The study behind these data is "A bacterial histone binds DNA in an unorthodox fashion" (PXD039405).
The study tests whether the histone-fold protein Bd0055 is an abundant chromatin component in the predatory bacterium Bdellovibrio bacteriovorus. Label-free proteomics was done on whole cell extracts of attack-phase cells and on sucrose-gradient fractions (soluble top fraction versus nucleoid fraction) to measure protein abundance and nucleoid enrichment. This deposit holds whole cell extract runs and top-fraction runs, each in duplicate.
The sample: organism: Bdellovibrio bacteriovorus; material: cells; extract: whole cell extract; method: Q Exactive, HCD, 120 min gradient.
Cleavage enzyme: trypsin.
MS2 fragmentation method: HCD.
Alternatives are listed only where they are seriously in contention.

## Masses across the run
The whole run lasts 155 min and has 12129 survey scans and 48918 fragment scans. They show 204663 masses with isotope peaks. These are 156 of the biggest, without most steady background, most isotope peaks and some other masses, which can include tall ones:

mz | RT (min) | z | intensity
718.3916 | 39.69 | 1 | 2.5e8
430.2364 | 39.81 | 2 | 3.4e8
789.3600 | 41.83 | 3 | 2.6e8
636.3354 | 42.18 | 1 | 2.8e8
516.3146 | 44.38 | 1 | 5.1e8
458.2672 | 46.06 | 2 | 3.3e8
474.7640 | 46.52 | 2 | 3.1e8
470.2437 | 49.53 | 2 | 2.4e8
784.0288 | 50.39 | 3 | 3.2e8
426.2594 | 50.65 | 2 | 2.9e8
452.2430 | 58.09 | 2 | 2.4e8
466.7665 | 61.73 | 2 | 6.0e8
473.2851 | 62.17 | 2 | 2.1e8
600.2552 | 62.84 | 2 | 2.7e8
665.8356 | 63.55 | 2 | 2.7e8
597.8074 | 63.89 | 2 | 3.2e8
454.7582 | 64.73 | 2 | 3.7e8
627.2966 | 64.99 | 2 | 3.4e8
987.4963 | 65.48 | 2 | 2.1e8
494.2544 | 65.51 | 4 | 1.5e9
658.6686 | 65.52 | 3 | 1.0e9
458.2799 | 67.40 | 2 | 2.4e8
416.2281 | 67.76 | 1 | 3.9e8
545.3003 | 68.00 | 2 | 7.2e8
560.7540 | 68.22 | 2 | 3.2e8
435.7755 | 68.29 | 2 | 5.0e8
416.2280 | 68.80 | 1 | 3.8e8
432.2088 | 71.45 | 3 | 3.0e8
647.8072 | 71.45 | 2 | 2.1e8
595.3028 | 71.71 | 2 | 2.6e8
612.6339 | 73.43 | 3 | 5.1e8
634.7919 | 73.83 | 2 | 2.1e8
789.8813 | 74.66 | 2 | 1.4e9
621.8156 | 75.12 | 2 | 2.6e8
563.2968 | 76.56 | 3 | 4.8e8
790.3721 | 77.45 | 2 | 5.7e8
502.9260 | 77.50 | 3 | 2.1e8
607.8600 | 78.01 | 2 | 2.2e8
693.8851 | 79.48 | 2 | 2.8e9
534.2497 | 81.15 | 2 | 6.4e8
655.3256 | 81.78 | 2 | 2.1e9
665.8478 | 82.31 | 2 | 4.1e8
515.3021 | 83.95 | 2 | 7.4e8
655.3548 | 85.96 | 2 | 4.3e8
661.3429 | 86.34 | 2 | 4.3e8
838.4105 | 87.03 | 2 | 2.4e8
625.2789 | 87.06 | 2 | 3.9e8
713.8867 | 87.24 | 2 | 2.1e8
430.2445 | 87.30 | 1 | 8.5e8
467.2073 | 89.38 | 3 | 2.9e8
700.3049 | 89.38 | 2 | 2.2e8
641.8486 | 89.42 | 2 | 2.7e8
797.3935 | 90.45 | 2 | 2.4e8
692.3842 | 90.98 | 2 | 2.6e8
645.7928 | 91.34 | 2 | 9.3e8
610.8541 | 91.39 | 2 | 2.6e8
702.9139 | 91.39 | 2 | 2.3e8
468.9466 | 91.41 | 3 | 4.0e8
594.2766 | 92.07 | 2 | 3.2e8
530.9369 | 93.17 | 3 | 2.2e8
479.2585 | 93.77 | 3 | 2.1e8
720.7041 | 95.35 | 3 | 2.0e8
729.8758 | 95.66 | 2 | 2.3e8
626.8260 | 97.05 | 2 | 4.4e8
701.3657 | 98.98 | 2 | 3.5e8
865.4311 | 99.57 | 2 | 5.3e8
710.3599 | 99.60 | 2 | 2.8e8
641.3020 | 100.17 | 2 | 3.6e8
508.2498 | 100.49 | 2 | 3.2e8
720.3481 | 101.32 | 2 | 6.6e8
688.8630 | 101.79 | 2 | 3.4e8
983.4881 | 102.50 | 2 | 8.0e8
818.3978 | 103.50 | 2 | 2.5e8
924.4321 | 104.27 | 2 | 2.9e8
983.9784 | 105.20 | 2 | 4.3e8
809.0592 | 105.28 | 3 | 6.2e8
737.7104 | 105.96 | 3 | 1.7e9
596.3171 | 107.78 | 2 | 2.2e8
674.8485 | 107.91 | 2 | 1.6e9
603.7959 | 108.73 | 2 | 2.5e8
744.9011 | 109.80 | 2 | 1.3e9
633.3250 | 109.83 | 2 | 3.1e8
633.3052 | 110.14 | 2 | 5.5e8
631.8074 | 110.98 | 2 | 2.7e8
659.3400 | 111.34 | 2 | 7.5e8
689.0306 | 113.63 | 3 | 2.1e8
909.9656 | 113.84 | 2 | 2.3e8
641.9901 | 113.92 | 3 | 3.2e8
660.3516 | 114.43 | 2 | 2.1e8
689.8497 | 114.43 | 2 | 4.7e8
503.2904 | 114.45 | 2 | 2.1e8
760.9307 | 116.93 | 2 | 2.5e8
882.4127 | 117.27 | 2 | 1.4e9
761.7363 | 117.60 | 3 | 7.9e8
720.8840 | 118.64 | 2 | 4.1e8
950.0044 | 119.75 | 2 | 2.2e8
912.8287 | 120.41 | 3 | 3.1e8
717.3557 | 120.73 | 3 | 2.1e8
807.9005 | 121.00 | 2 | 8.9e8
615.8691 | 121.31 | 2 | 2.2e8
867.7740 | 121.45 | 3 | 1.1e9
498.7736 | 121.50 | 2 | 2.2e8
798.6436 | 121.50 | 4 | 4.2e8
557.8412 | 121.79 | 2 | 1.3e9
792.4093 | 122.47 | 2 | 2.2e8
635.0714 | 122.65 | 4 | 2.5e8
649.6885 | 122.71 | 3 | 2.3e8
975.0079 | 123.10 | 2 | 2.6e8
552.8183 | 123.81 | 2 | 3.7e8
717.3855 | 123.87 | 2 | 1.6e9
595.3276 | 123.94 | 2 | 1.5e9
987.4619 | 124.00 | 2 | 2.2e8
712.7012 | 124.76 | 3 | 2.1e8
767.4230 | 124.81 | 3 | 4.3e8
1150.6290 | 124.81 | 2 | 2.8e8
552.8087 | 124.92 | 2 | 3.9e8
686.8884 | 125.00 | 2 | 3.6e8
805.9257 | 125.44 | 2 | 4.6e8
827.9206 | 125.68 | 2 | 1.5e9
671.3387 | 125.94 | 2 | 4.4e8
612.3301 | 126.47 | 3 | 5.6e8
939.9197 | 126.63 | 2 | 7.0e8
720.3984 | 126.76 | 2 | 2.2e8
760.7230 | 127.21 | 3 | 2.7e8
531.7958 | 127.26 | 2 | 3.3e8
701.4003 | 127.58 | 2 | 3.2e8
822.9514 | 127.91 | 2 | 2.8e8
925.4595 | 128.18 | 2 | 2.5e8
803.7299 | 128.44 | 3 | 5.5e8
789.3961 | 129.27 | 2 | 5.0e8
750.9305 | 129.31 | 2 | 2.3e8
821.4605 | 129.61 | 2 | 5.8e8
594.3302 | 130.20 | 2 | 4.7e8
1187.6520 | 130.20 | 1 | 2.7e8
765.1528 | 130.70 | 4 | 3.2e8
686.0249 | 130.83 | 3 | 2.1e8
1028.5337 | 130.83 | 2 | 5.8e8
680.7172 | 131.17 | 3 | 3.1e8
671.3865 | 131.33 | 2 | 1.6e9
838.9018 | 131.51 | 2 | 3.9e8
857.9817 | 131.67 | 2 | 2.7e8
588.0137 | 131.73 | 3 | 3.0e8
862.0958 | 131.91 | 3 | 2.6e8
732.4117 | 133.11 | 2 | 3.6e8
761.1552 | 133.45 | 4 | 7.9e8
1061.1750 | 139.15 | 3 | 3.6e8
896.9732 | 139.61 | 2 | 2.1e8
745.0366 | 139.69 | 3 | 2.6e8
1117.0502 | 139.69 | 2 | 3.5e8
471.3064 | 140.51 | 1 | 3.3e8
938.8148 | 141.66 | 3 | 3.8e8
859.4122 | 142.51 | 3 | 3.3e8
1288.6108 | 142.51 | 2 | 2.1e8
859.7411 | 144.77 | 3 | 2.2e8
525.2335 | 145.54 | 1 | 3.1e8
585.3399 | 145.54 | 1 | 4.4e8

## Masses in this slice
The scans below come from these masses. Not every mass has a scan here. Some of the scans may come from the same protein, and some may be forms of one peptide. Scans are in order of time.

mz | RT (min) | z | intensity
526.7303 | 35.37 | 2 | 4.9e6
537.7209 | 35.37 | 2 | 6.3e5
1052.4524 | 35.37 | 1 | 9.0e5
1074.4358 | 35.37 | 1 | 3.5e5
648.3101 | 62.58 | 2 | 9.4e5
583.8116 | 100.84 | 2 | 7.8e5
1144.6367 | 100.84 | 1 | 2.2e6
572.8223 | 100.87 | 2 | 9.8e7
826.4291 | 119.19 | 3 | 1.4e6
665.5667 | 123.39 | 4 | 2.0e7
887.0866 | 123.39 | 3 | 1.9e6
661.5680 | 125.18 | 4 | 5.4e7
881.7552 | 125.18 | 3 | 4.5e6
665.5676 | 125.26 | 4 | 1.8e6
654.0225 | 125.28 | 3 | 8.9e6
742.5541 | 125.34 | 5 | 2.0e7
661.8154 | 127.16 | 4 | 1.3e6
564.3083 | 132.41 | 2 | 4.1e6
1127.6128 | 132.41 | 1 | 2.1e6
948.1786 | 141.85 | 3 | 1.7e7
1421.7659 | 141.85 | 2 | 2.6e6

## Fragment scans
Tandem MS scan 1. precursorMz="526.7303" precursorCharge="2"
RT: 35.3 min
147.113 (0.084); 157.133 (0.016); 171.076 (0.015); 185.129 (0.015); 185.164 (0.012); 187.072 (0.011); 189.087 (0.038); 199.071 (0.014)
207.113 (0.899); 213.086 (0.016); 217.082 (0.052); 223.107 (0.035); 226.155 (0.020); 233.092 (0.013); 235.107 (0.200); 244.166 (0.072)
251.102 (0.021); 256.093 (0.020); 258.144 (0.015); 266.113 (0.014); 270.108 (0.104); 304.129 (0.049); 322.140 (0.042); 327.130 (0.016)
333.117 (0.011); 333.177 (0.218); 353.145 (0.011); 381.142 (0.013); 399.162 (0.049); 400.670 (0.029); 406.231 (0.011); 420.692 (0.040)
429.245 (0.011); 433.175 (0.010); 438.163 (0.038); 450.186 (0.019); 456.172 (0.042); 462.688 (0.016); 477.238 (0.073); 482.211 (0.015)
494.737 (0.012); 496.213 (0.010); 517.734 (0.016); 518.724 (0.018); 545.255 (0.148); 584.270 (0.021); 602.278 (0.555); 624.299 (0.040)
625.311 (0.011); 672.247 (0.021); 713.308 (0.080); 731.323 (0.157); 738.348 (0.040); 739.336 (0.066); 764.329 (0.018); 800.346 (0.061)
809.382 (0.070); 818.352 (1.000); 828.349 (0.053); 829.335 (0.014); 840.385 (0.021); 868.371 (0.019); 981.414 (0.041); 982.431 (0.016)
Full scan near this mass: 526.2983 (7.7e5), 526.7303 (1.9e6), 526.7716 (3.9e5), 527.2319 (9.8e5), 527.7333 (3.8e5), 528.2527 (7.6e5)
Candidates:
  AYSEGPDGEK, almost certain, 99%
Source protein: Putative transcriptional regulator (Bd3465, Q6MHS5)
Assigned peaks: 818.352 -> y8, 207.113 -> a2, 602.278 -> y6, 333.177 -> y3, 235.107 -> b2, 731.323 -> y7, 545.255 -> y5, 270.108 -> int GPD, 147.113 -> y1, 713.308 -> y7-H2O, 800.346 -> y8-H2O, 217.082 -> int SE, 304.129 -> b3-H2O, 322.140 -> b3, 981.414 -> y9, 189.087 -> int SE-CO, 223.107 -> int YS-CO, 400.670 -> y8-H2O^2, 251.102 -> int YS, 584.270 -> y6-H2O, 213.086 -> int PD, 327.130 -> int GPDG, 258.144 -> y2-H2O, 482.211 -> y9-H2O^2, 199.071 -> int SE-H2O, 233.092 -> int YS-H2O, 187.072 -> int EG, 433.175 -> b4-H2O

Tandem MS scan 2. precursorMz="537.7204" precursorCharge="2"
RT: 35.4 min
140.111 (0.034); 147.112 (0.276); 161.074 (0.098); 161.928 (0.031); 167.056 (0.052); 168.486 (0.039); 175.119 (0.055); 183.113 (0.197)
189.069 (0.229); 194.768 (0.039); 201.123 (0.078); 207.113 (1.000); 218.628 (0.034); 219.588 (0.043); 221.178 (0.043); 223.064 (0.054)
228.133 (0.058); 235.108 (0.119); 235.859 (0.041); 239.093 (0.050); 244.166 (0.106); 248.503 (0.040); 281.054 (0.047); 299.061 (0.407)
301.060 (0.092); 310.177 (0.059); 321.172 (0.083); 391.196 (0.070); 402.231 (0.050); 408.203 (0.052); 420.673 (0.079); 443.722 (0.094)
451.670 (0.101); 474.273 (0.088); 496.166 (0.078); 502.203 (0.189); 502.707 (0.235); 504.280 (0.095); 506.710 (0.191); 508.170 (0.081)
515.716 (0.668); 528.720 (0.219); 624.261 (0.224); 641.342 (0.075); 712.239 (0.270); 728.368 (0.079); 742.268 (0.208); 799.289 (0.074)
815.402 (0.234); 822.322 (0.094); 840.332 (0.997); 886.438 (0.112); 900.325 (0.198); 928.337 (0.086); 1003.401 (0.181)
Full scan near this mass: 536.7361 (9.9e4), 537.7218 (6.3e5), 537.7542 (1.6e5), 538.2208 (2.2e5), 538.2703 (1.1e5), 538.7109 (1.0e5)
Relative to scan 1, the neutral mass is about 21.98 Da heavier. Shared peaks include scan 1's b2 and y1. Moved by the same mass: scan 1's y6 to 624.261, y8 to 840.332, y9 to 1003.401.
Candidates:
  AYSEGPDGEK with a sodium ion in place of a proton (+21.982 Da) (unlocalised), highly likely, 90%
Source protein: Putative transcriptional regulator (Bd3465, Q6MHS5)
Assigned peaks: 207.113 -> a2, 840.332 -> y8, 147.112 -> y1, 502.707 -> y9^2 13C, 624.261 -> y6, 528.720 -> p-H2O^2, 742.268 -> b7, 502.203 -> y9^2, 1003.401 -> y9, 235.108 -> b2, 822.322 -> y8-H2O, 928.337 -> b9, 420.673 -> y8^2, 799.289 -> b8

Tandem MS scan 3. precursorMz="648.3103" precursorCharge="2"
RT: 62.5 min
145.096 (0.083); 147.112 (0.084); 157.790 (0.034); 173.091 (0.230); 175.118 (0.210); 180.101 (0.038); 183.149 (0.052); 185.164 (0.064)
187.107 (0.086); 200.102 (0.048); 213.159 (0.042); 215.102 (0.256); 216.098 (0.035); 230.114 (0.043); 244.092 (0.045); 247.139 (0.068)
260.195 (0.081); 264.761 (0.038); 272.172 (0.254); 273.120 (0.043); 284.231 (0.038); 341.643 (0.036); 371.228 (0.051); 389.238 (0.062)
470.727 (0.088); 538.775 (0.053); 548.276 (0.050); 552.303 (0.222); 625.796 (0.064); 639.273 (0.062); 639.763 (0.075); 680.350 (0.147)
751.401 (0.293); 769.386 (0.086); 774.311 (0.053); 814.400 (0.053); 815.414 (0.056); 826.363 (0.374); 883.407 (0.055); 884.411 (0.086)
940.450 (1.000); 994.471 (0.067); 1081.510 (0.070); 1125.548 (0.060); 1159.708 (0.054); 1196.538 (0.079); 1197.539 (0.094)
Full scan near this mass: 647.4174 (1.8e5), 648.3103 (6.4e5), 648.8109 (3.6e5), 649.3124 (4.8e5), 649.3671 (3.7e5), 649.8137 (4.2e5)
Candidates:
  VDSN(+0.98)QAQYELK, more likely than not, 80%
  VDSNQ(+0.98)AQYELK, less likely, 20%
Source protein: Putative transcriptional regulator (Bd3465, Q6MHS5)
Assigned peaks for the leading candidate: 751.401 -> y6, 215.102 -> b2, 552.303 -> y4, 680.350 -> y5, 1197.539 -> y10 13C, 187.107 -> a2, 147.112 -> y1, 260.195 -> y2, 1196.538 -> y10, 1081.510 -> y9, 994.471 -> y8, 389.238 -> y3, 371.228 -> y3-H2O

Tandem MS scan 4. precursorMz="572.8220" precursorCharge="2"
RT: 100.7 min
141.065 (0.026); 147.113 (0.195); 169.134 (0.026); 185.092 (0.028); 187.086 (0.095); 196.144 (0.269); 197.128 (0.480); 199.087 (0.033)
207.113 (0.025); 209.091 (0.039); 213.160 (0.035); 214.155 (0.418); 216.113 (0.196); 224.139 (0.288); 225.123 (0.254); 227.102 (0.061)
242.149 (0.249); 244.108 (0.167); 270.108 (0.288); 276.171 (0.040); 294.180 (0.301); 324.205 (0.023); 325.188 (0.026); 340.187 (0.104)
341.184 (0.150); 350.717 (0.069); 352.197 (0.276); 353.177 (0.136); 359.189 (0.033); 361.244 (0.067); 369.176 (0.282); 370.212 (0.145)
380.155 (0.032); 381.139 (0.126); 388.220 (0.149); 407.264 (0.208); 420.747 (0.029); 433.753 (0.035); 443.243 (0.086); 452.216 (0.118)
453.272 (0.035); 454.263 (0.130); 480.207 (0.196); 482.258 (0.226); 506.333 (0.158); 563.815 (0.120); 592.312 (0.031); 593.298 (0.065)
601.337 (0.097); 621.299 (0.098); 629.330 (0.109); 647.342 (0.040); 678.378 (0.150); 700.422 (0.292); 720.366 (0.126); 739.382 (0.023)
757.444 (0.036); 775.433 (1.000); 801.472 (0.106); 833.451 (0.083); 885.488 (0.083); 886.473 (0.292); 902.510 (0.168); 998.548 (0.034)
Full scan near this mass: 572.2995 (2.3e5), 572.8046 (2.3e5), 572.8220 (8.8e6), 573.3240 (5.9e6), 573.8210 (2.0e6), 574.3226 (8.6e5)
Candidates:
  QLQPGDVLFK, almost certain, 99%
Source protein: Putative transcriptional regulator (Bd3465, Q6MHS5)
Assigned peaks: 775.433 -> y7, 214.155 -> a2, 294.180 -> y2, 886.473 -> y8-NH3, 224.139 -> b2-H2O, 270.108 -> int PGD, 369.176 -> int PGDV, 352.197 -> b3-H2O, 225.123 -> b2-NH3, 242.149 -> b2, 482.258 -> int PGDVL, 407.264 -> y3, 147.113 -> y1, 506.333 -> y4, 678.378 -> y6, 388.220 -> y7^2, 370.212 -> b3, 353.177 -> b3-NH3, 720.366 -> b7-H2O, 563.815 -> p-H2O^2, 629.330 -> int PGDVLF, 621.299 -> b6-H2O, 443.243 -> y8-H2O^2, 833.451 -> b8-H2O, 885.488 -> y8-H2O, 276.171 -> y2-H2O, 213.160 -> int VL

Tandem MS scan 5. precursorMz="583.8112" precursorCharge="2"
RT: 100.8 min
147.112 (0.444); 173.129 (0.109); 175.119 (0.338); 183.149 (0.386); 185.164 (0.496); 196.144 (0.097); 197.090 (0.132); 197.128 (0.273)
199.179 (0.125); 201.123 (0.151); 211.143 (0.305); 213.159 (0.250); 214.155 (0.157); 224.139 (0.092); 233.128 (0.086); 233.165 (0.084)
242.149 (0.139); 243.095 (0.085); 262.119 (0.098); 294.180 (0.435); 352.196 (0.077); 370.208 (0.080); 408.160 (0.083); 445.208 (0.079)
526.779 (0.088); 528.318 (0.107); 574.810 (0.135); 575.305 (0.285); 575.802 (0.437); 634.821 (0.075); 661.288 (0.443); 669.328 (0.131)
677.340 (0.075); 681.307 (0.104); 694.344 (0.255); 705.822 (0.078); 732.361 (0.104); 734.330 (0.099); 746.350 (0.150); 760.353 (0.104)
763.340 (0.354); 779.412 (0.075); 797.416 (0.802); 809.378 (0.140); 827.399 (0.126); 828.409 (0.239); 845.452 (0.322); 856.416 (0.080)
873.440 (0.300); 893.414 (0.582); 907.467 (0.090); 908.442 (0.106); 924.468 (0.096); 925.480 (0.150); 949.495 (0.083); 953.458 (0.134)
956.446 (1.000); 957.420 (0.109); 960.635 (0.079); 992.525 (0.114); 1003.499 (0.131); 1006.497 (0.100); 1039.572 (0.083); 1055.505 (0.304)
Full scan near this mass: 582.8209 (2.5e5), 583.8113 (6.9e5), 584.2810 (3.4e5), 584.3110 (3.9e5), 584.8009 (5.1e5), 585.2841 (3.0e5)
Against scan 4, this peptide measures about 21.98 Da heavier. Shared peaks include that scan's b2, b3, y1 and y2. Moved by the same mass: scan 4's y7 to 797.416.
Candidates:
  QLQPGDVLFK plus a sodium ion in place of a proton (+21.982 Da), site not determined, highly likely, 90%
Source protein: Putative transcriptional regulator (Bd3465, Q6MHS5)
Assigned peaks: 797.416 -> y7, 147.112 -> y1, 661.288 -> b6, 294.180 -> y2, 845.452 -> a8, 873.440 -> b8, 214.155 -> a2, 925.480 -> y8, 242.149 -> b2, 574.810 -> p-H2O^2, 908.442 -> y8-NH3, 732.361 -> a7, 760.353 -> b7, 224.139 -> b2-H2O, 907.467 -> y8-H2O, 856.416 -> b8-NH3, 370.208 -> b3, 352.196 -> b3-H2O, 779.412 -> y7-H2O

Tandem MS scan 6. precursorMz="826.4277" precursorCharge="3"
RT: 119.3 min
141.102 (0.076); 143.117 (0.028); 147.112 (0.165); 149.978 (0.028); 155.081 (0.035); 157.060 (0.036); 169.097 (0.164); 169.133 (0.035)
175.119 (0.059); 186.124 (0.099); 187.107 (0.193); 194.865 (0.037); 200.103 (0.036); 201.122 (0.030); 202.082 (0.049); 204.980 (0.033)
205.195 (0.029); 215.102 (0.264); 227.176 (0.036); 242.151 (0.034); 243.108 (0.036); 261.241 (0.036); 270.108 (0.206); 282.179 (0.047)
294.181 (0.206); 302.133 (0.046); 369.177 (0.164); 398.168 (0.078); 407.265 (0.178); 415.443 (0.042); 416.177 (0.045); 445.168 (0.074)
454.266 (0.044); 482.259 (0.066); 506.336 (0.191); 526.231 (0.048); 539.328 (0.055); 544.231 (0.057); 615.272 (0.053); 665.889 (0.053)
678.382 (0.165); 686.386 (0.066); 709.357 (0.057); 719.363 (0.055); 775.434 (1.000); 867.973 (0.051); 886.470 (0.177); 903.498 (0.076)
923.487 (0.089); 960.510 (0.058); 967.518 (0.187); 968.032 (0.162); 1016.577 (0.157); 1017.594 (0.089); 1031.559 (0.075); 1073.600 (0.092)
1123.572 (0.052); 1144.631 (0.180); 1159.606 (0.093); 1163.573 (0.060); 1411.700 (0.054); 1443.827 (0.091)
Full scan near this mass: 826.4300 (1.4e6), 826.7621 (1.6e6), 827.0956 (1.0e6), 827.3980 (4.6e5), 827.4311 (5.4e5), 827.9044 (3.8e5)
Relative to scan 4, this peptide measures about 1332.63 Da heavier. The peaks in common include scan 4's y1, y2, y3, y4, y6 and y7.
Candidates:
  VDSNQAQYELK(+57.02)QLQPGDVLFK, more likely than not, 70%
Source protein: Putative transcriptional regulator (Bd3465, Q6MHS5), if the peptide is right
Assigned peaks: 775.434 -> y7, 215.102 -> b2, 270.108 -> int PGD, 294.181 -> y2, 187.107 -> a2, 506.336 -> y4, 967.518 -> y16^2, 1144.631 -> y10, 407.265 -> y3, 886.470 -> y8-NH3, 147.112 -> y1, 678.382 -> y6, 369.177 -> int PGDV, 1016.577 -> y9, 923.487 -> y15-NH3^2, 398.168 -> b4-H2O, 903.498 -> y8, 1031.559 -> y17^2, 445.168 -> int DSNQ, 482.259 -> int PGDVL, 544.231 -> b5, 615.272 -> b6, 1123.572 -> y19-NH3^2, 867.973 -> y14^2, 202.082 -> int SN, 526.231 -> b5-H2O, 302.133 -> b3, 416.177 -> b4, 243.108 -> int NQ, 200.103 -> int QA, 155.081 -> int PG, 242.151 -> int QL

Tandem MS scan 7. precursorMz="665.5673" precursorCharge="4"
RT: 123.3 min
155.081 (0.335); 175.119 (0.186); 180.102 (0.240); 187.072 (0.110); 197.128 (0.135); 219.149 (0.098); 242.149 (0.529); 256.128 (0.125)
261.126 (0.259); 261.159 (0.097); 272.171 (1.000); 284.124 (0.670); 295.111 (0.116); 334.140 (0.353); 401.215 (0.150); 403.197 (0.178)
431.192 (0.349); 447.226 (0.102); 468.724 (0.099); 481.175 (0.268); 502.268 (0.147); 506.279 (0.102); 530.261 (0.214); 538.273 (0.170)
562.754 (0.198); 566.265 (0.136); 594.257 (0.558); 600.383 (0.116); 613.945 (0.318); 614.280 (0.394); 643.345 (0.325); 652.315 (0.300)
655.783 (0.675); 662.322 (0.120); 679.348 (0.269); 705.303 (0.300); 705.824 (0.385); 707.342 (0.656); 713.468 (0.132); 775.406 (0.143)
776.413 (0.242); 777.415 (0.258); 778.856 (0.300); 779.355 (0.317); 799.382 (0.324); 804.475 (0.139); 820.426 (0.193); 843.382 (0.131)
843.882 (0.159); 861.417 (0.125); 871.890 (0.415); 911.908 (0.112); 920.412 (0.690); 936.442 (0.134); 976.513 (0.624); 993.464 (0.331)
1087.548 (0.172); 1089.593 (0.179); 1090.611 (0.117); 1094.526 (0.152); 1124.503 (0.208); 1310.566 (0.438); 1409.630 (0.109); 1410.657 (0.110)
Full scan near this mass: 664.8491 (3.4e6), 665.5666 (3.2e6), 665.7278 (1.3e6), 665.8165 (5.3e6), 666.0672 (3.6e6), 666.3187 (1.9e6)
Candidates:
  IM(+15.99)FGEILPGEFVGEMGHFNHEPR, almost certain, 99%
Source protein: Putative transcriptional regulator (Bd3465, Q6MHS5)
Assigned peaks: 272.171 -> y2, 920.412 -> y16^2, 655.783 -> y11^2, 284.124 -> int PGE, 707.342 -> b6, 594.257 -> b5, 1310.566 -> y11, 871.890 -> y15^2, 614.280 -> y16^3 13C, 334.140 -> int FGE, 431.192 -> int PGEF, 155.081 -> int PG, 993.464 -> y8, 643.345 -> b6-CH4SO, 799.382 -> y6, 613.945 -> y16^3, 779.355 -> y13^2 13C, 778.856 -> y13^2, 652.315 -> y5, 679.348 -> a6, 481.175 -> int M(+15.99)FGE, 261.126 -> b2, 530.261 -> b5-CH4SO, 1124.503 -> y9, 562.754 -> y9^2, 820.426 -> b7, 175.119 -> y1, 538.273 -> y4, 843.882 -> y14^2 13C, 401.215 -> y3, 566.265 -> a5, 197.128 -> b2-CH4SO, 936.442 -> y7, 843.382 -> y14^2, 295.111 -> int M(+15.99)F, 911.908 -> y16-NH3^2, 187.072 -> int GE, 1409.630 -> y12, 447.226 -> int FGEI, 468.724 -> y7^2

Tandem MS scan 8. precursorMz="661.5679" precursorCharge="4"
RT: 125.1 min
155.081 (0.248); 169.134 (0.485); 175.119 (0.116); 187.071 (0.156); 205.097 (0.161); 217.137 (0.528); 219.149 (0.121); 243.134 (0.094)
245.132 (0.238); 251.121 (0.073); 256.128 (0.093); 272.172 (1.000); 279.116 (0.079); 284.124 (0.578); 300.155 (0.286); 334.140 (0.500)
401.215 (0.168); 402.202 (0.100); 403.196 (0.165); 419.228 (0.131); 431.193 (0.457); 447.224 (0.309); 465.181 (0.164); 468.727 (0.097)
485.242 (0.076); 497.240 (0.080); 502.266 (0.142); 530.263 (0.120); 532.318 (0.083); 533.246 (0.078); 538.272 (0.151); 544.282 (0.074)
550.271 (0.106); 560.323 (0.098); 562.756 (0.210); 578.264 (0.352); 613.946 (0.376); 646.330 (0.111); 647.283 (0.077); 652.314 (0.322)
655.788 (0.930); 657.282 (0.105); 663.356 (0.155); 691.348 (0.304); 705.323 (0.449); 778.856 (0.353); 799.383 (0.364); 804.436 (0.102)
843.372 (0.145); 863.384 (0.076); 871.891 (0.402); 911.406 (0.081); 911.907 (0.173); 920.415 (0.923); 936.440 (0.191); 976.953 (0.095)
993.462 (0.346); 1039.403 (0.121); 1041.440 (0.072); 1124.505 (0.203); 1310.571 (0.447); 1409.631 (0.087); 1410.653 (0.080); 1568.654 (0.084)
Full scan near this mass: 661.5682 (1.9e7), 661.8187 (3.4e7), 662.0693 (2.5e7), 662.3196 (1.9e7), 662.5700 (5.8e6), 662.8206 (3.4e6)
Against scan 7, the neutral mass is about 16.00 Da lighter. Recurring here: scan 7's y11, y11^2, y12, y13^2, y14^2, y15^2, y16^2 and y16^3. Moved by the same mass: that scan's b2 to 245.132, b5 to 578.264, b6 to 691.348, b7 to 804.436.
Candidates:
  IMFGEILPGEFVGEMGHFNHEPR, almost certain, 99%
Source protein: Putative transcriptional regulator (Bd3465, Q6MHS5)
Assigned peaks: 272.172 -> y2, 655.788 -> y11^2, 920.415 -> y16^2, 284.124 -> int PGE, 217.137 -> a2, 334.140 -> int FGE, 431.193 -> int PGEF, 705.323 -> y12^2, 1310.571 -> y11, 871.891 -> y15^2, 613.946 -> y16^3, 799.383 -> y6, 778.856 -> y13^2, 578.264 -> b5, 993.462 -> y8, 652.314 -> y5, 447.224 -> int FGEI, 691.348 -> b6, 300.155 -> int GEI, 155.081 -> int PG, 245.132 -> b2, 562.756 -> y9^2, 1124.505 -> y9, 936.440 -> y7, 911.907 -> y16-NH3^2, 401.215 -> y3, 465.181 -> int MFGE, 205.097 -> int FG, 187.071 -> int GE, 663.356 -> a6, 538.272 -> y4, 843.372 -> y14^2, 530.263 -> int PGEFV, 175.119 -> y1, 550.271 -> a5, 804.436 -> b7, 468.727 -> y7^2, 976.953 -> y17^2, 243.134 -> int EI, 1409.631 -> y12, 911.406 -> y16-H2O^2, 497.240 -> y8^2, 279.116 -> int MF, 863.384 -> y15-NH3^2, 251.121 -> int MF-CO

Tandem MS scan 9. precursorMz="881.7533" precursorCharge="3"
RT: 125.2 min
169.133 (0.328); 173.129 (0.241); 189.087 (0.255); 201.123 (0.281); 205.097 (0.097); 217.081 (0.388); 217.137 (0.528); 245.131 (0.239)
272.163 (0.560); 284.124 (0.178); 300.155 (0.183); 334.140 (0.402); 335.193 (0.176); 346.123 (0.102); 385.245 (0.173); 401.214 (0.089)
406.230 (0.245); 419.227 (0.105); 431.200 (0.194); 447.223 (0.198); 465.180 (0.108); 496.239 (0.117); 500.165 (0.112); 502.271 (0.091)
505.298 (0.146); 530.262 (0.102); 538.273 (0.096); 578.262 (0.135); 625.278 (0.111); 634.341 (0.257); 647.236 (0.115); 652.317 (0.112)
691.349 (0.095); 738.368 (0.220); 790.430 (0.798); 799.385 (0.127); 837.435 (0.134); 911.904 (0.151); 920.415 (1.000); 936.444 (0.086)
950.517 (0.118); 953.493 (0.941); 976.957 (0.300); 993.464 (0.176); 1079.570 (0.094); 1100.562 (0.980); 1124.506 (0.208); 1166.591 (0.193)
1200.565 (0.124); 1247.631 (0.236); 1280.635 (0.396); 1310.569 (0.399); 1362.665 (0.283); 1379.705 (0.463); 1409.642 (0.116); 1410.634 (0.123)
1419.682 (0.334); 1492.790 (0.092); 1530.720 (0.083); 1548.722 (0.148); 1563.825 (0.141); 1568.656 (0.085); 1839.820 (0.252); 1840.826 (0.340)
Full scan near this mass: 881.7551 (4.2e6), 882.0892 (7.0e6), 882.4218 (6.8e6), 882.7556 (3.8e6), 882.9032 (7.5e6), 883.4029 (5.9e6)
The same neutral mass as scan 8, in a different charge state and at about the same time. The peaks in common include scan 8's y6, y7, y8, y9, y11, y12, y16^2 and y17^2.
Candidates:
  IMFGEILPGEFVGEMGHFNHEPR, almost certain, 99%
Source protein: Putative transcriptional regulator (Bd3465, Q6MHS5)
Assigned peaks: 920.415 -> y16^2, 217.137 -> a2, 334.140 -> int FGE, 1310.569 -> y11, 1840.826 -> y16 13C, 976.957 -> y17^2, 1839.820 -> y16, 245.131 -> b2, 1124.506 -> y9, 447.223 -> int FGEI, 300.155 -> int GEI, 284.124 -> int PGE, 993.464 -> y8, 911.904 -> y16-NH3^2, 578.262 -> b5, 799.385 -> y6, 1410.634 -> y12 13C, 1409.642 -> y12, 652.317 -> y5, 465.180 -> int MFGE, 530.262 -> int PGEFV, 538.273 -> y4, 691.349 -> b6, 401.214 -> y3, 936.444 -> y7
Likely also present: TVAIVNSELVLESDFK/2 at m/z 882.48, with 201.123 -> b2, 272.163 -> b3, 385.245 -> b4, 496.239 -> y4, 625.278 -> y5, 738.368 -> y6, 837.435 -> y7, 950.517 -> y8, 1166.591 -> y10, 1280.635 -> y11, 1379.705 -> y12, 1492.790 -> y13, 1563.825 -> y14

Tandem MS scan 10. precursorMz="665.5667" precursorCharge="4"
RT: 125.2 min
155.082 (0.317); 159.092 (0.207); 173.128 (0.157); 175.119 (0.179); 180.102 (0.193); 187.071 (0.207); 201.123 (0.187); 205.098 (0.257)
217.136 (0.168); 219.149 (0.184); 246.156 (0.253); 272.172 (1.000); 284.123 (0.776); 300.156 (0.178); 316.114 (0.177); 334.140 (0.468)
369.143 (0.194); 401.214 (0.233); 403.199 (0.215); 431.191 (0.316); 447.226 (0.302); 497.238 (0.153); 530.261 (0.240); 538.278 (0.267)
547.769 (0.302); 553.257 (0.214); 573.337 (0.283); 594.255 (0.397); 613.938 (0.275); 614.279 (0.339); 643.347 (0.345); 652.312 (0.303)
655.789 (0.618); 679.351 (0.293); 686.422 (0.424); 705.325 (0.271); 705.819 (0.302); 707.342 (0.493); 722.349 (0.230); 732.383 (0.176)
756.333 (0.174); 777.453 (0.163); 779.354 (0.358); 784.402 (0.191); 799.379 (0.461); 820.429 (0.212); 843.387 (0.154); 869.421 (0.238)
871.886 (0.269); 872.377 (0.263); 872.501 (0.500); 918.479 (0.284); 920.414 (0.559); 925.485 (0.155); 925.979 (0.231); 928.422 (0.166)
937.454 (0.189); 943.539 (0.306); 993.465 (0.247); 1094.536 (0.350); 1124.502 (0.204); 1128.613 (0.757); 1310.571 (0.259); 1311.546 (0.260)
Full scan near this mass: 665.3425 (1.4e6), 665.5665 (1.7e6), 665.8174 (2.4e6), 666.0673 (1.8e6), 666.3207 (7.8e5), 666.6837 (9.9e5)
Same precursor as scan 7, but 2 min later. The peaks in common include scan 7's y8, y9, y11, y11^2, y14^2, y15^2, y16^2 and y16^3.
Candidates:
  IM(+15.99)FGEILPGEFVGEMGHFNHEPR, almost certain, 99%
Source protein: Putative transcriptional regulator (Bd3465, Q6MHS5)
Assigned peaks: 272.172 -> y2, 284.123 -> int PGE, 655.789 -> y11^2, 920.414 -> y16^2, 707.342 -> b6, 334.140 -> int FGE, 799.379 -> y6, 594.255 -> b5, 643.347 -> b6-CH4SO, 431.191 -> int PGEF, 652.312 -> y5, 447.226 -> int FGEI, 679.351 -> a6, 613.938 -> y16^3, 705.325 -> y12^2, 871.886 -> y15^2, 538.278 -> y4, 1310.571 -> y11, 993.465 -> y8, 530.261 -> b5-CH4SO, 401.214 -> y3, 820.429 -> b7, 1124.502 -> y9, 175.119 -> y1, 300.156 -> int GEI, 843.387 -> y14^2, 497.238 -> y8^2

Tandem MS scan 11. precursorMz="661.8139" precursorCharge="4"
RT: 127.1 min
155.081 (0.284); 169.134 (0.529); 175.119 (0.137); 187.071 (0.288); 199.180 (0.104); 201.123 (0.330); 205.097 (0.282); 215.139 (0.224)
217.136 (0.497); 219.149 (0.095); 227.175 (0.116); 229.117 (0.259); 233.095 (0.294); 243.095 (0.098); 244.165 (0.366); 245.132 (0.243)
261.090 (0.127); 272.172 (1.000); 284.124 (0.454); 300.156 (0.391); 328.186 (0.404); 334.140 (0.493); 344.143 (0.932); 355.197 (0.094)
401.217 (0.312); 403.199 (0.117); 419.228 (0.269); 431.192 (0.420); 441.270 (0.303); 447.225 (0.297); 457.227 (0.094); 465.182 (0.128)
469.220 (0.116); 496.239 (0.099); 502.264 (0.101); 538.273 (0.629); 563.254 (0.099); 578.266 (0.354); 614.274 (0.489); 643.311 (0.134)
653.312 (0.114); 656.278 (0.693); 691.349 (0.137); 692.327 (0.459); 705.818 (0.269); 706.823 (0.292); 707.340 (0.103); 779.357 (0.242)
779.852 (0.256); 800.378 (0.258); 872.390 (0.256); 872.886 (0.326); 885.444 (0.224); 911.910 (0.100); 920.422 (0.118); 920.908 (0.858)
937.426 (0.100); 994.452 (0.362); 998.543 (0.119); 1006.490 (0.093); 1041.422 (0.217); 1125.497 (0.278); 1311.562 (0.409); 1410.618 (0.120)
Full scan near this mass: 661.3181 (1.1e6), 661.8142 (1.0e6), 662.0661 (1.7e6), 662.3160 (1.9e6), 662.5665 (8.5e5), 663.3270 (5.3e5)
Against scan 8, the neutral mass is about 0.98 Da heavier. Recurring here: that scan's b2, b5, b6, y1, y2, y3 and y4. Moved by the same mass, divided by the ion's charge: scan 8's y5 to 653.312, y6 to 800.378, y7 to 937.426, y7^2 to 469.220, y8 to 994.452.
Candidates:
  IMFGEILPGEFVGEMGHFN(+0.98)HEPR, almost certain, 98%
Source protein: Putative transcriptional regulator (Bd3465, Q6MHS5)
Assigned peaks: 272.172 -> y2, 920.908 -> y16^2, 656.278 -> y11^2, 538.273 -> y4, 217.136 -> a2, 334.140 -> int FGE, 614.274 -> y16^3, 284.124 -> int PGE, 431.192 -> int PGEF, 1311.562 -> y11, 300.156 -> int GEI, 994.452 -> y8, 578.266 -> b5, 872.886 -> y15^2 13C, 401.217 -> y3, 447.225 -> int FGEI, 233.095 -> int EM-CO, 187.071 -> int GE, 155.081 -> int PG, 205.097 -> int FG, 1125.497 -> y9, 705.818 -> y12^2, 800.378 -> y6, 872.390 -> y15^2, 245.132 -> b2, 779.357 -> y13^2, 175.119 -> y1, 691.349 -> b6, 465.182 -> int MFGE, 261.090 -> int EM, 1410.618 -> y12, 469.220 -> y7^2, 227.175 -> int IL, 653.312 -> y5, 199.180 -> int IL-CO, 911.910 -> y16-H2O^2, 937.426 -> y7, 563.254 -> y9^2

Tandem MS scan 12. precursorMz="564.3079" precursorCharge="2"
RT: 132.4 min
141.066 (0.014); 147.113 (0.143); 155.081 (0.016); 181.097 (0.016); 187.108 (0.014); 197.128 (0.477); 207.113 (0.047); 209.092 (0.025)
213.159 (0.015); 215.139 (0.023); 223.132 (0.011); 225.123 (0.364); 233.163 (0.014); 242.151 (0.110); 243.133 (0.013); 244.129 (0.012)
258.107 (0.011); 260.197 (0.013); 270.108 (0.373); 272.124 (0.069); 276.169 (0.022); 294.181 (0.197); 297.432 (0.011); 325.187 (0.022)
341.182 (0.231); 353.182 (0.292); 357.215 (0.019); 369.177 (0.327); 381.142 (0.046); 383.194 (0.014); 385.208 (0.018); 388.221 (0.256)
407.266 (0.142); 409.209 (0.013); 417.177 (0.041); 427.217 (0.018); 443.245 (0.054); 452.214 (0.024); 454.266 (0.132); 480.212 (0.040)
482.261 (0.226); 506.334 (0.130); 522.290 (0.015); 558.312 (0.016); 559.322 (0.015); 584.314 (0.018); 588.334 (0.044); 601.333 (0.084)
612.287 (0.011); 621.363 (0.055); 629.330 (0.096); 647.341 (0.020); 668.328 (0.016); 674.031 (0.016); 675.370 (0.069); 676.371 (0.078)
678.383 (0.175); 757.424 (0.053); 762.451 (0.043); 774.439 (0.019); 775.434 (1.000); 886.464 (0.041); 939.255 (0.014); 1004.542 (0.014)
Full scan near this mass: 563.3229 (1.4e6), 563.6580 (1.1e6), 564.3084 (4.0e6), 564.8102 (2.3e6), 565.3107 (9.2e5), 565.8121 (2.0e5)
Against scan 4, this peptide measures about 17.03 Da lighter. Shared peaks include scan 4's y1, y2, y3, y4, y6, y7 and y7^2. Shifted by that mass: that scan's b2 to 225.123, b3 to 353.182.
Candidates:
  (-17.03)-QLQPGDVLFK, almost certain, 99%
Source protein: Putative transcriptional regulator (Bd3465, Q6MHS5)
Assigned peaks: 775.434 -> y7, 197.128 -> a2, 270.108 -> int PGD, 225.123 -> b2, 369.177 -> int PGDV, 353.182 -> b3, 388.221 -> y7^2, 482.261 -> int PGDVL, 294.181 -> y2, 678.383 -> y6, 147.113 -> y1, 407.266 -> y3, 506.334 -> y4, 242.151 -> int LQ, 629.330 -> int PGDVLF, 272.124 -> int GDV, 621.363 -> y5, 443.245 -> y8-H2O^2, 757.424 -> y7-H2O, 207.113 -> b2-H2O, 886.464 -> y8-NH3, 325.187 -> a3, 276.169 -> y2-H2O, 385.208 -> int GDVL, 155.081 -> int PG, 213.159 -> int VL
Likely also present: ITTELIEIVSGAEALK/3 at m/z 562.99, with 215.139 -> b2, 260.197 -> y2, 558.312 -> b5, 588.334 -> y6, 675.370 -> y7, 774.439 -> y8

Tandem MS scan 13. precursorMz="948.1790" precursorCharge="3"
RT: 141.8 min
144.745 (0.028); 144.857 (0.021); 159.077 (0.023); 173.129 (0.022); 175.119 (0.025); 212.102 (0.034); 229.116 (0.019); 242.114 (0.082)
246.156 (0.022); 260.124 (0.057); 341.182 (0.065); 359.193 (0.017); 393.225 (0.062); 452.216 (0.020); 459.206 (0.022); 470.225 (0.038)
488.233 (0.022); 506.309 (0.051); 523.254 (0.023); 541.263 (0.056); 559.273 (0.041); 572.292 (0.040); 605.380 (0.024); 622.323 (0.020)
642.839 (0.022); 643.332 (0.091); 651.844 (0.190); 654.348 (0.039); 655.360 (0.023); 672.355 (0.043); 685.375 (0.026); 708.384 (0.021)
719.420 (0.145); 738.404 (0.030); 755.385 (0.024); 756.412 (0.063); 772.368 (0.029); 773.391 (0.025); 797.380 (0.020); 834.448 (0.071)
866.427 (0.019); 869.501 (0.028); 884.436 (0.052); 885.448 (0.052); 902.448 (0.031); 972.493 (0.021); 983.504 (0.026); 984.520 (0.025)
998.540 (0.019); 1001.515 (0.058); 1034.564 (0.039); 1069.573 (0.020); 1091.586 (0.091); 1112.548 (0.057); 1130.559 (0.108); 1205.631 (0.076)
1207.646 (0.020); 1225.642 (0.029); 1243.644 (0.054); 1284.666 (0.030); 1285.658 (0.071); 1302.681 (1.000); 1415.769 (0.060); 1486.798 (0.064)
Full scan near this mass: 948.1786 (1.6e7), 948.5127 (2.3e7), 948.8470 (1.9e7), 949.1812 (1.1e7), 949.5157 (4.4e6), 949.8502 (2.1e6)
Candidates:
  SATVEAITEVELIAIPNGSLDNVIFAR, almost certain, 99%
Source protein: Putative transcriptional regulator (Bd3465, Q6MHS5)
Assigned peaks: 1302.681 -> y12, 651.844 -> y12^2, 719.420 -> y6, 1130.559 -> b11, 643.332 -> y12-NH3^2, 1091.586 -> y10, 242.114 -> b3-H2O, 1205.631 -> y11, 1285.658 -> y12-NH3, 834.448 -> y7, 341.182 -> b4-H2O, 1486.798 -> y14, 393.225 -> y3, 1415.769 -> y13, 1001.515 -> b10, 260.124 -> b3, 1112.548 -> b11-H2O, 541.263 -> b6-H2O, 1243.644 -> b12, 884.436 -> b9-H2O, 506.309 -> y4, 672.355 -> b7, 559.273 -> b6, 1034.564 -> y9, 654.348 -> b7-H2O, 470.225 -> b5-H2O, 212.102 -> int PN, 902.448 -> b9, 1284.666 -> y12-H2O, 1225.642 -> b12-H2O, 983.504 -> b10-H2O, 175.119 -> y1, 605.380 -> y5, 159.077 -> b2, 488.233 -> b5, 246.156 -> y2, 642.839 -> y12-H2O^2, 459.206 -> int TEVE, 708.384 -> y13^2, 359.193 -> b4

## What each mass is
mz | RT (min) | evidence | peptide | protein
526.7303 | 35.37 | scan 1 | AYSEGPDGEK | Putative transcriptional regulator (Q6MHS5)
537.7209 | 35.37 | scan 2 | AYSEGPDGEK with a sodium ion in place of a proton (+21.982 Da); the site is not settled | Putative transcriptional regulator (Q6MHS5)
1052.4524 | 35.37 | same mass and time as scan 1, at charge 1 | AYSEGPDGEK | Putative transcriptional regulator (Q6MHS5)
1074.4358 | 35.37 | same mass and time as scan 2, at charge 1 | AYSEGPDGEK and a sodium ion in place of a proton (+21.982 Da), position not fixed by the fragments | Putative transcriptional regulator (Q6MHS5)
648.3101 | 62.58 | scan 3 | VDSN(+0.98)QAQYELK (site uncertain) | Putative transcriptional regulator (Q6MHS5)
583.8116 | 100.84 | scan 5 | QLQPGDVLFK with a sodium ion in place of a proton (+21.982 Da); the site is not settled | Putative transcriptional regulator (Q6MHS5)
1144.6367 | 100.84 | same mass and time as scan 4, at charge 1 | QLQPGDVLFK | Putative transcriptional regulator (Q6MHS5)
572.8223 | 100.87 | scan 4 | QLQPGDVLFK | Putative transcriptional regulator (Q6MHS5)
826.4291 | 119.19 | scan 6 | VDSNQAQYELK(+57.02)QLQPGDVLFK (uncertain) | Putative transcriptional regulator (Q6MHS5), if the peptide is right
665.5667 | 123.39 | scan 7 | IM(+15.99)FGEILPGEFVGEMGHFNHEPR | Putative transcriptional regulator (Q6MHS5)
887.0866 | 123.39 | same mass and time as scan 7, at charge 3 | IM(+15.99)FGEILPGEFVGEMGHFNHEPR | Putative transcriptional regulator (Q6MHS5)
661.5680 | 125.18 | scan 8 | IMFGEILPGEFVGEMGHFNHEPR | Putative transcriptional regulator (Q6MHS5)
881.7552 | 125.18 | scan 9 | IMFGEILPGEFVGEMGHFNHEPR | Putative transcriptional regulator (Q6MHS5)
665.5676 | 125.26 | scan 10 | IM(+15.99)FGEILPGEFVGEMGHFNHEPR | Putative transcriptional regulator (Q6MHS5)
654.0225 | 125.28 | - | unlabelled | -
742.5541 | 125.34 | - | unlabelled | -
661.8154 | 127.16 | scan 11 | IMFGEILPGEFVGEMGHFN(+0.98)HEPR | Putative transcriptional regulator (Q6MHS5)
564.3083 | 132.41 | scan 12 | (-17.03)-QLQPGDVLFK | Putative transcriptional regulator (Q6MHS5)
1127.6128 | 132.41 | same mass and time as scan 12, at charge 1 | (-17.03)-QLQPGDVLFK | Putative transcriptional regulator (Q6MHS5)
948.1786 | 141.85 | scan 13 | SATVEAITEVELIAIPNGSLDNVIFAR | Putative transcriptional regulator (Q6MHS5)
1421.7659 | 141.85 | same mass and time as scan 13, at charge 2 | SATVEAITEVELIAIPNGSLDNVIFAR | Putative transcriptional regulator (Q6MHS5)

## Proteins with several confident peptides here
- Scans 1, 2, 3, 4, 5, 7, 8, 9, 10, 11, 12 and 13: 5 peptides of Putative transcriptional regulator (Bd3465, Q6MHS5). These scans cover residues 132-152 and 170-229 of its 253 residues. Scan 6 may belong here too.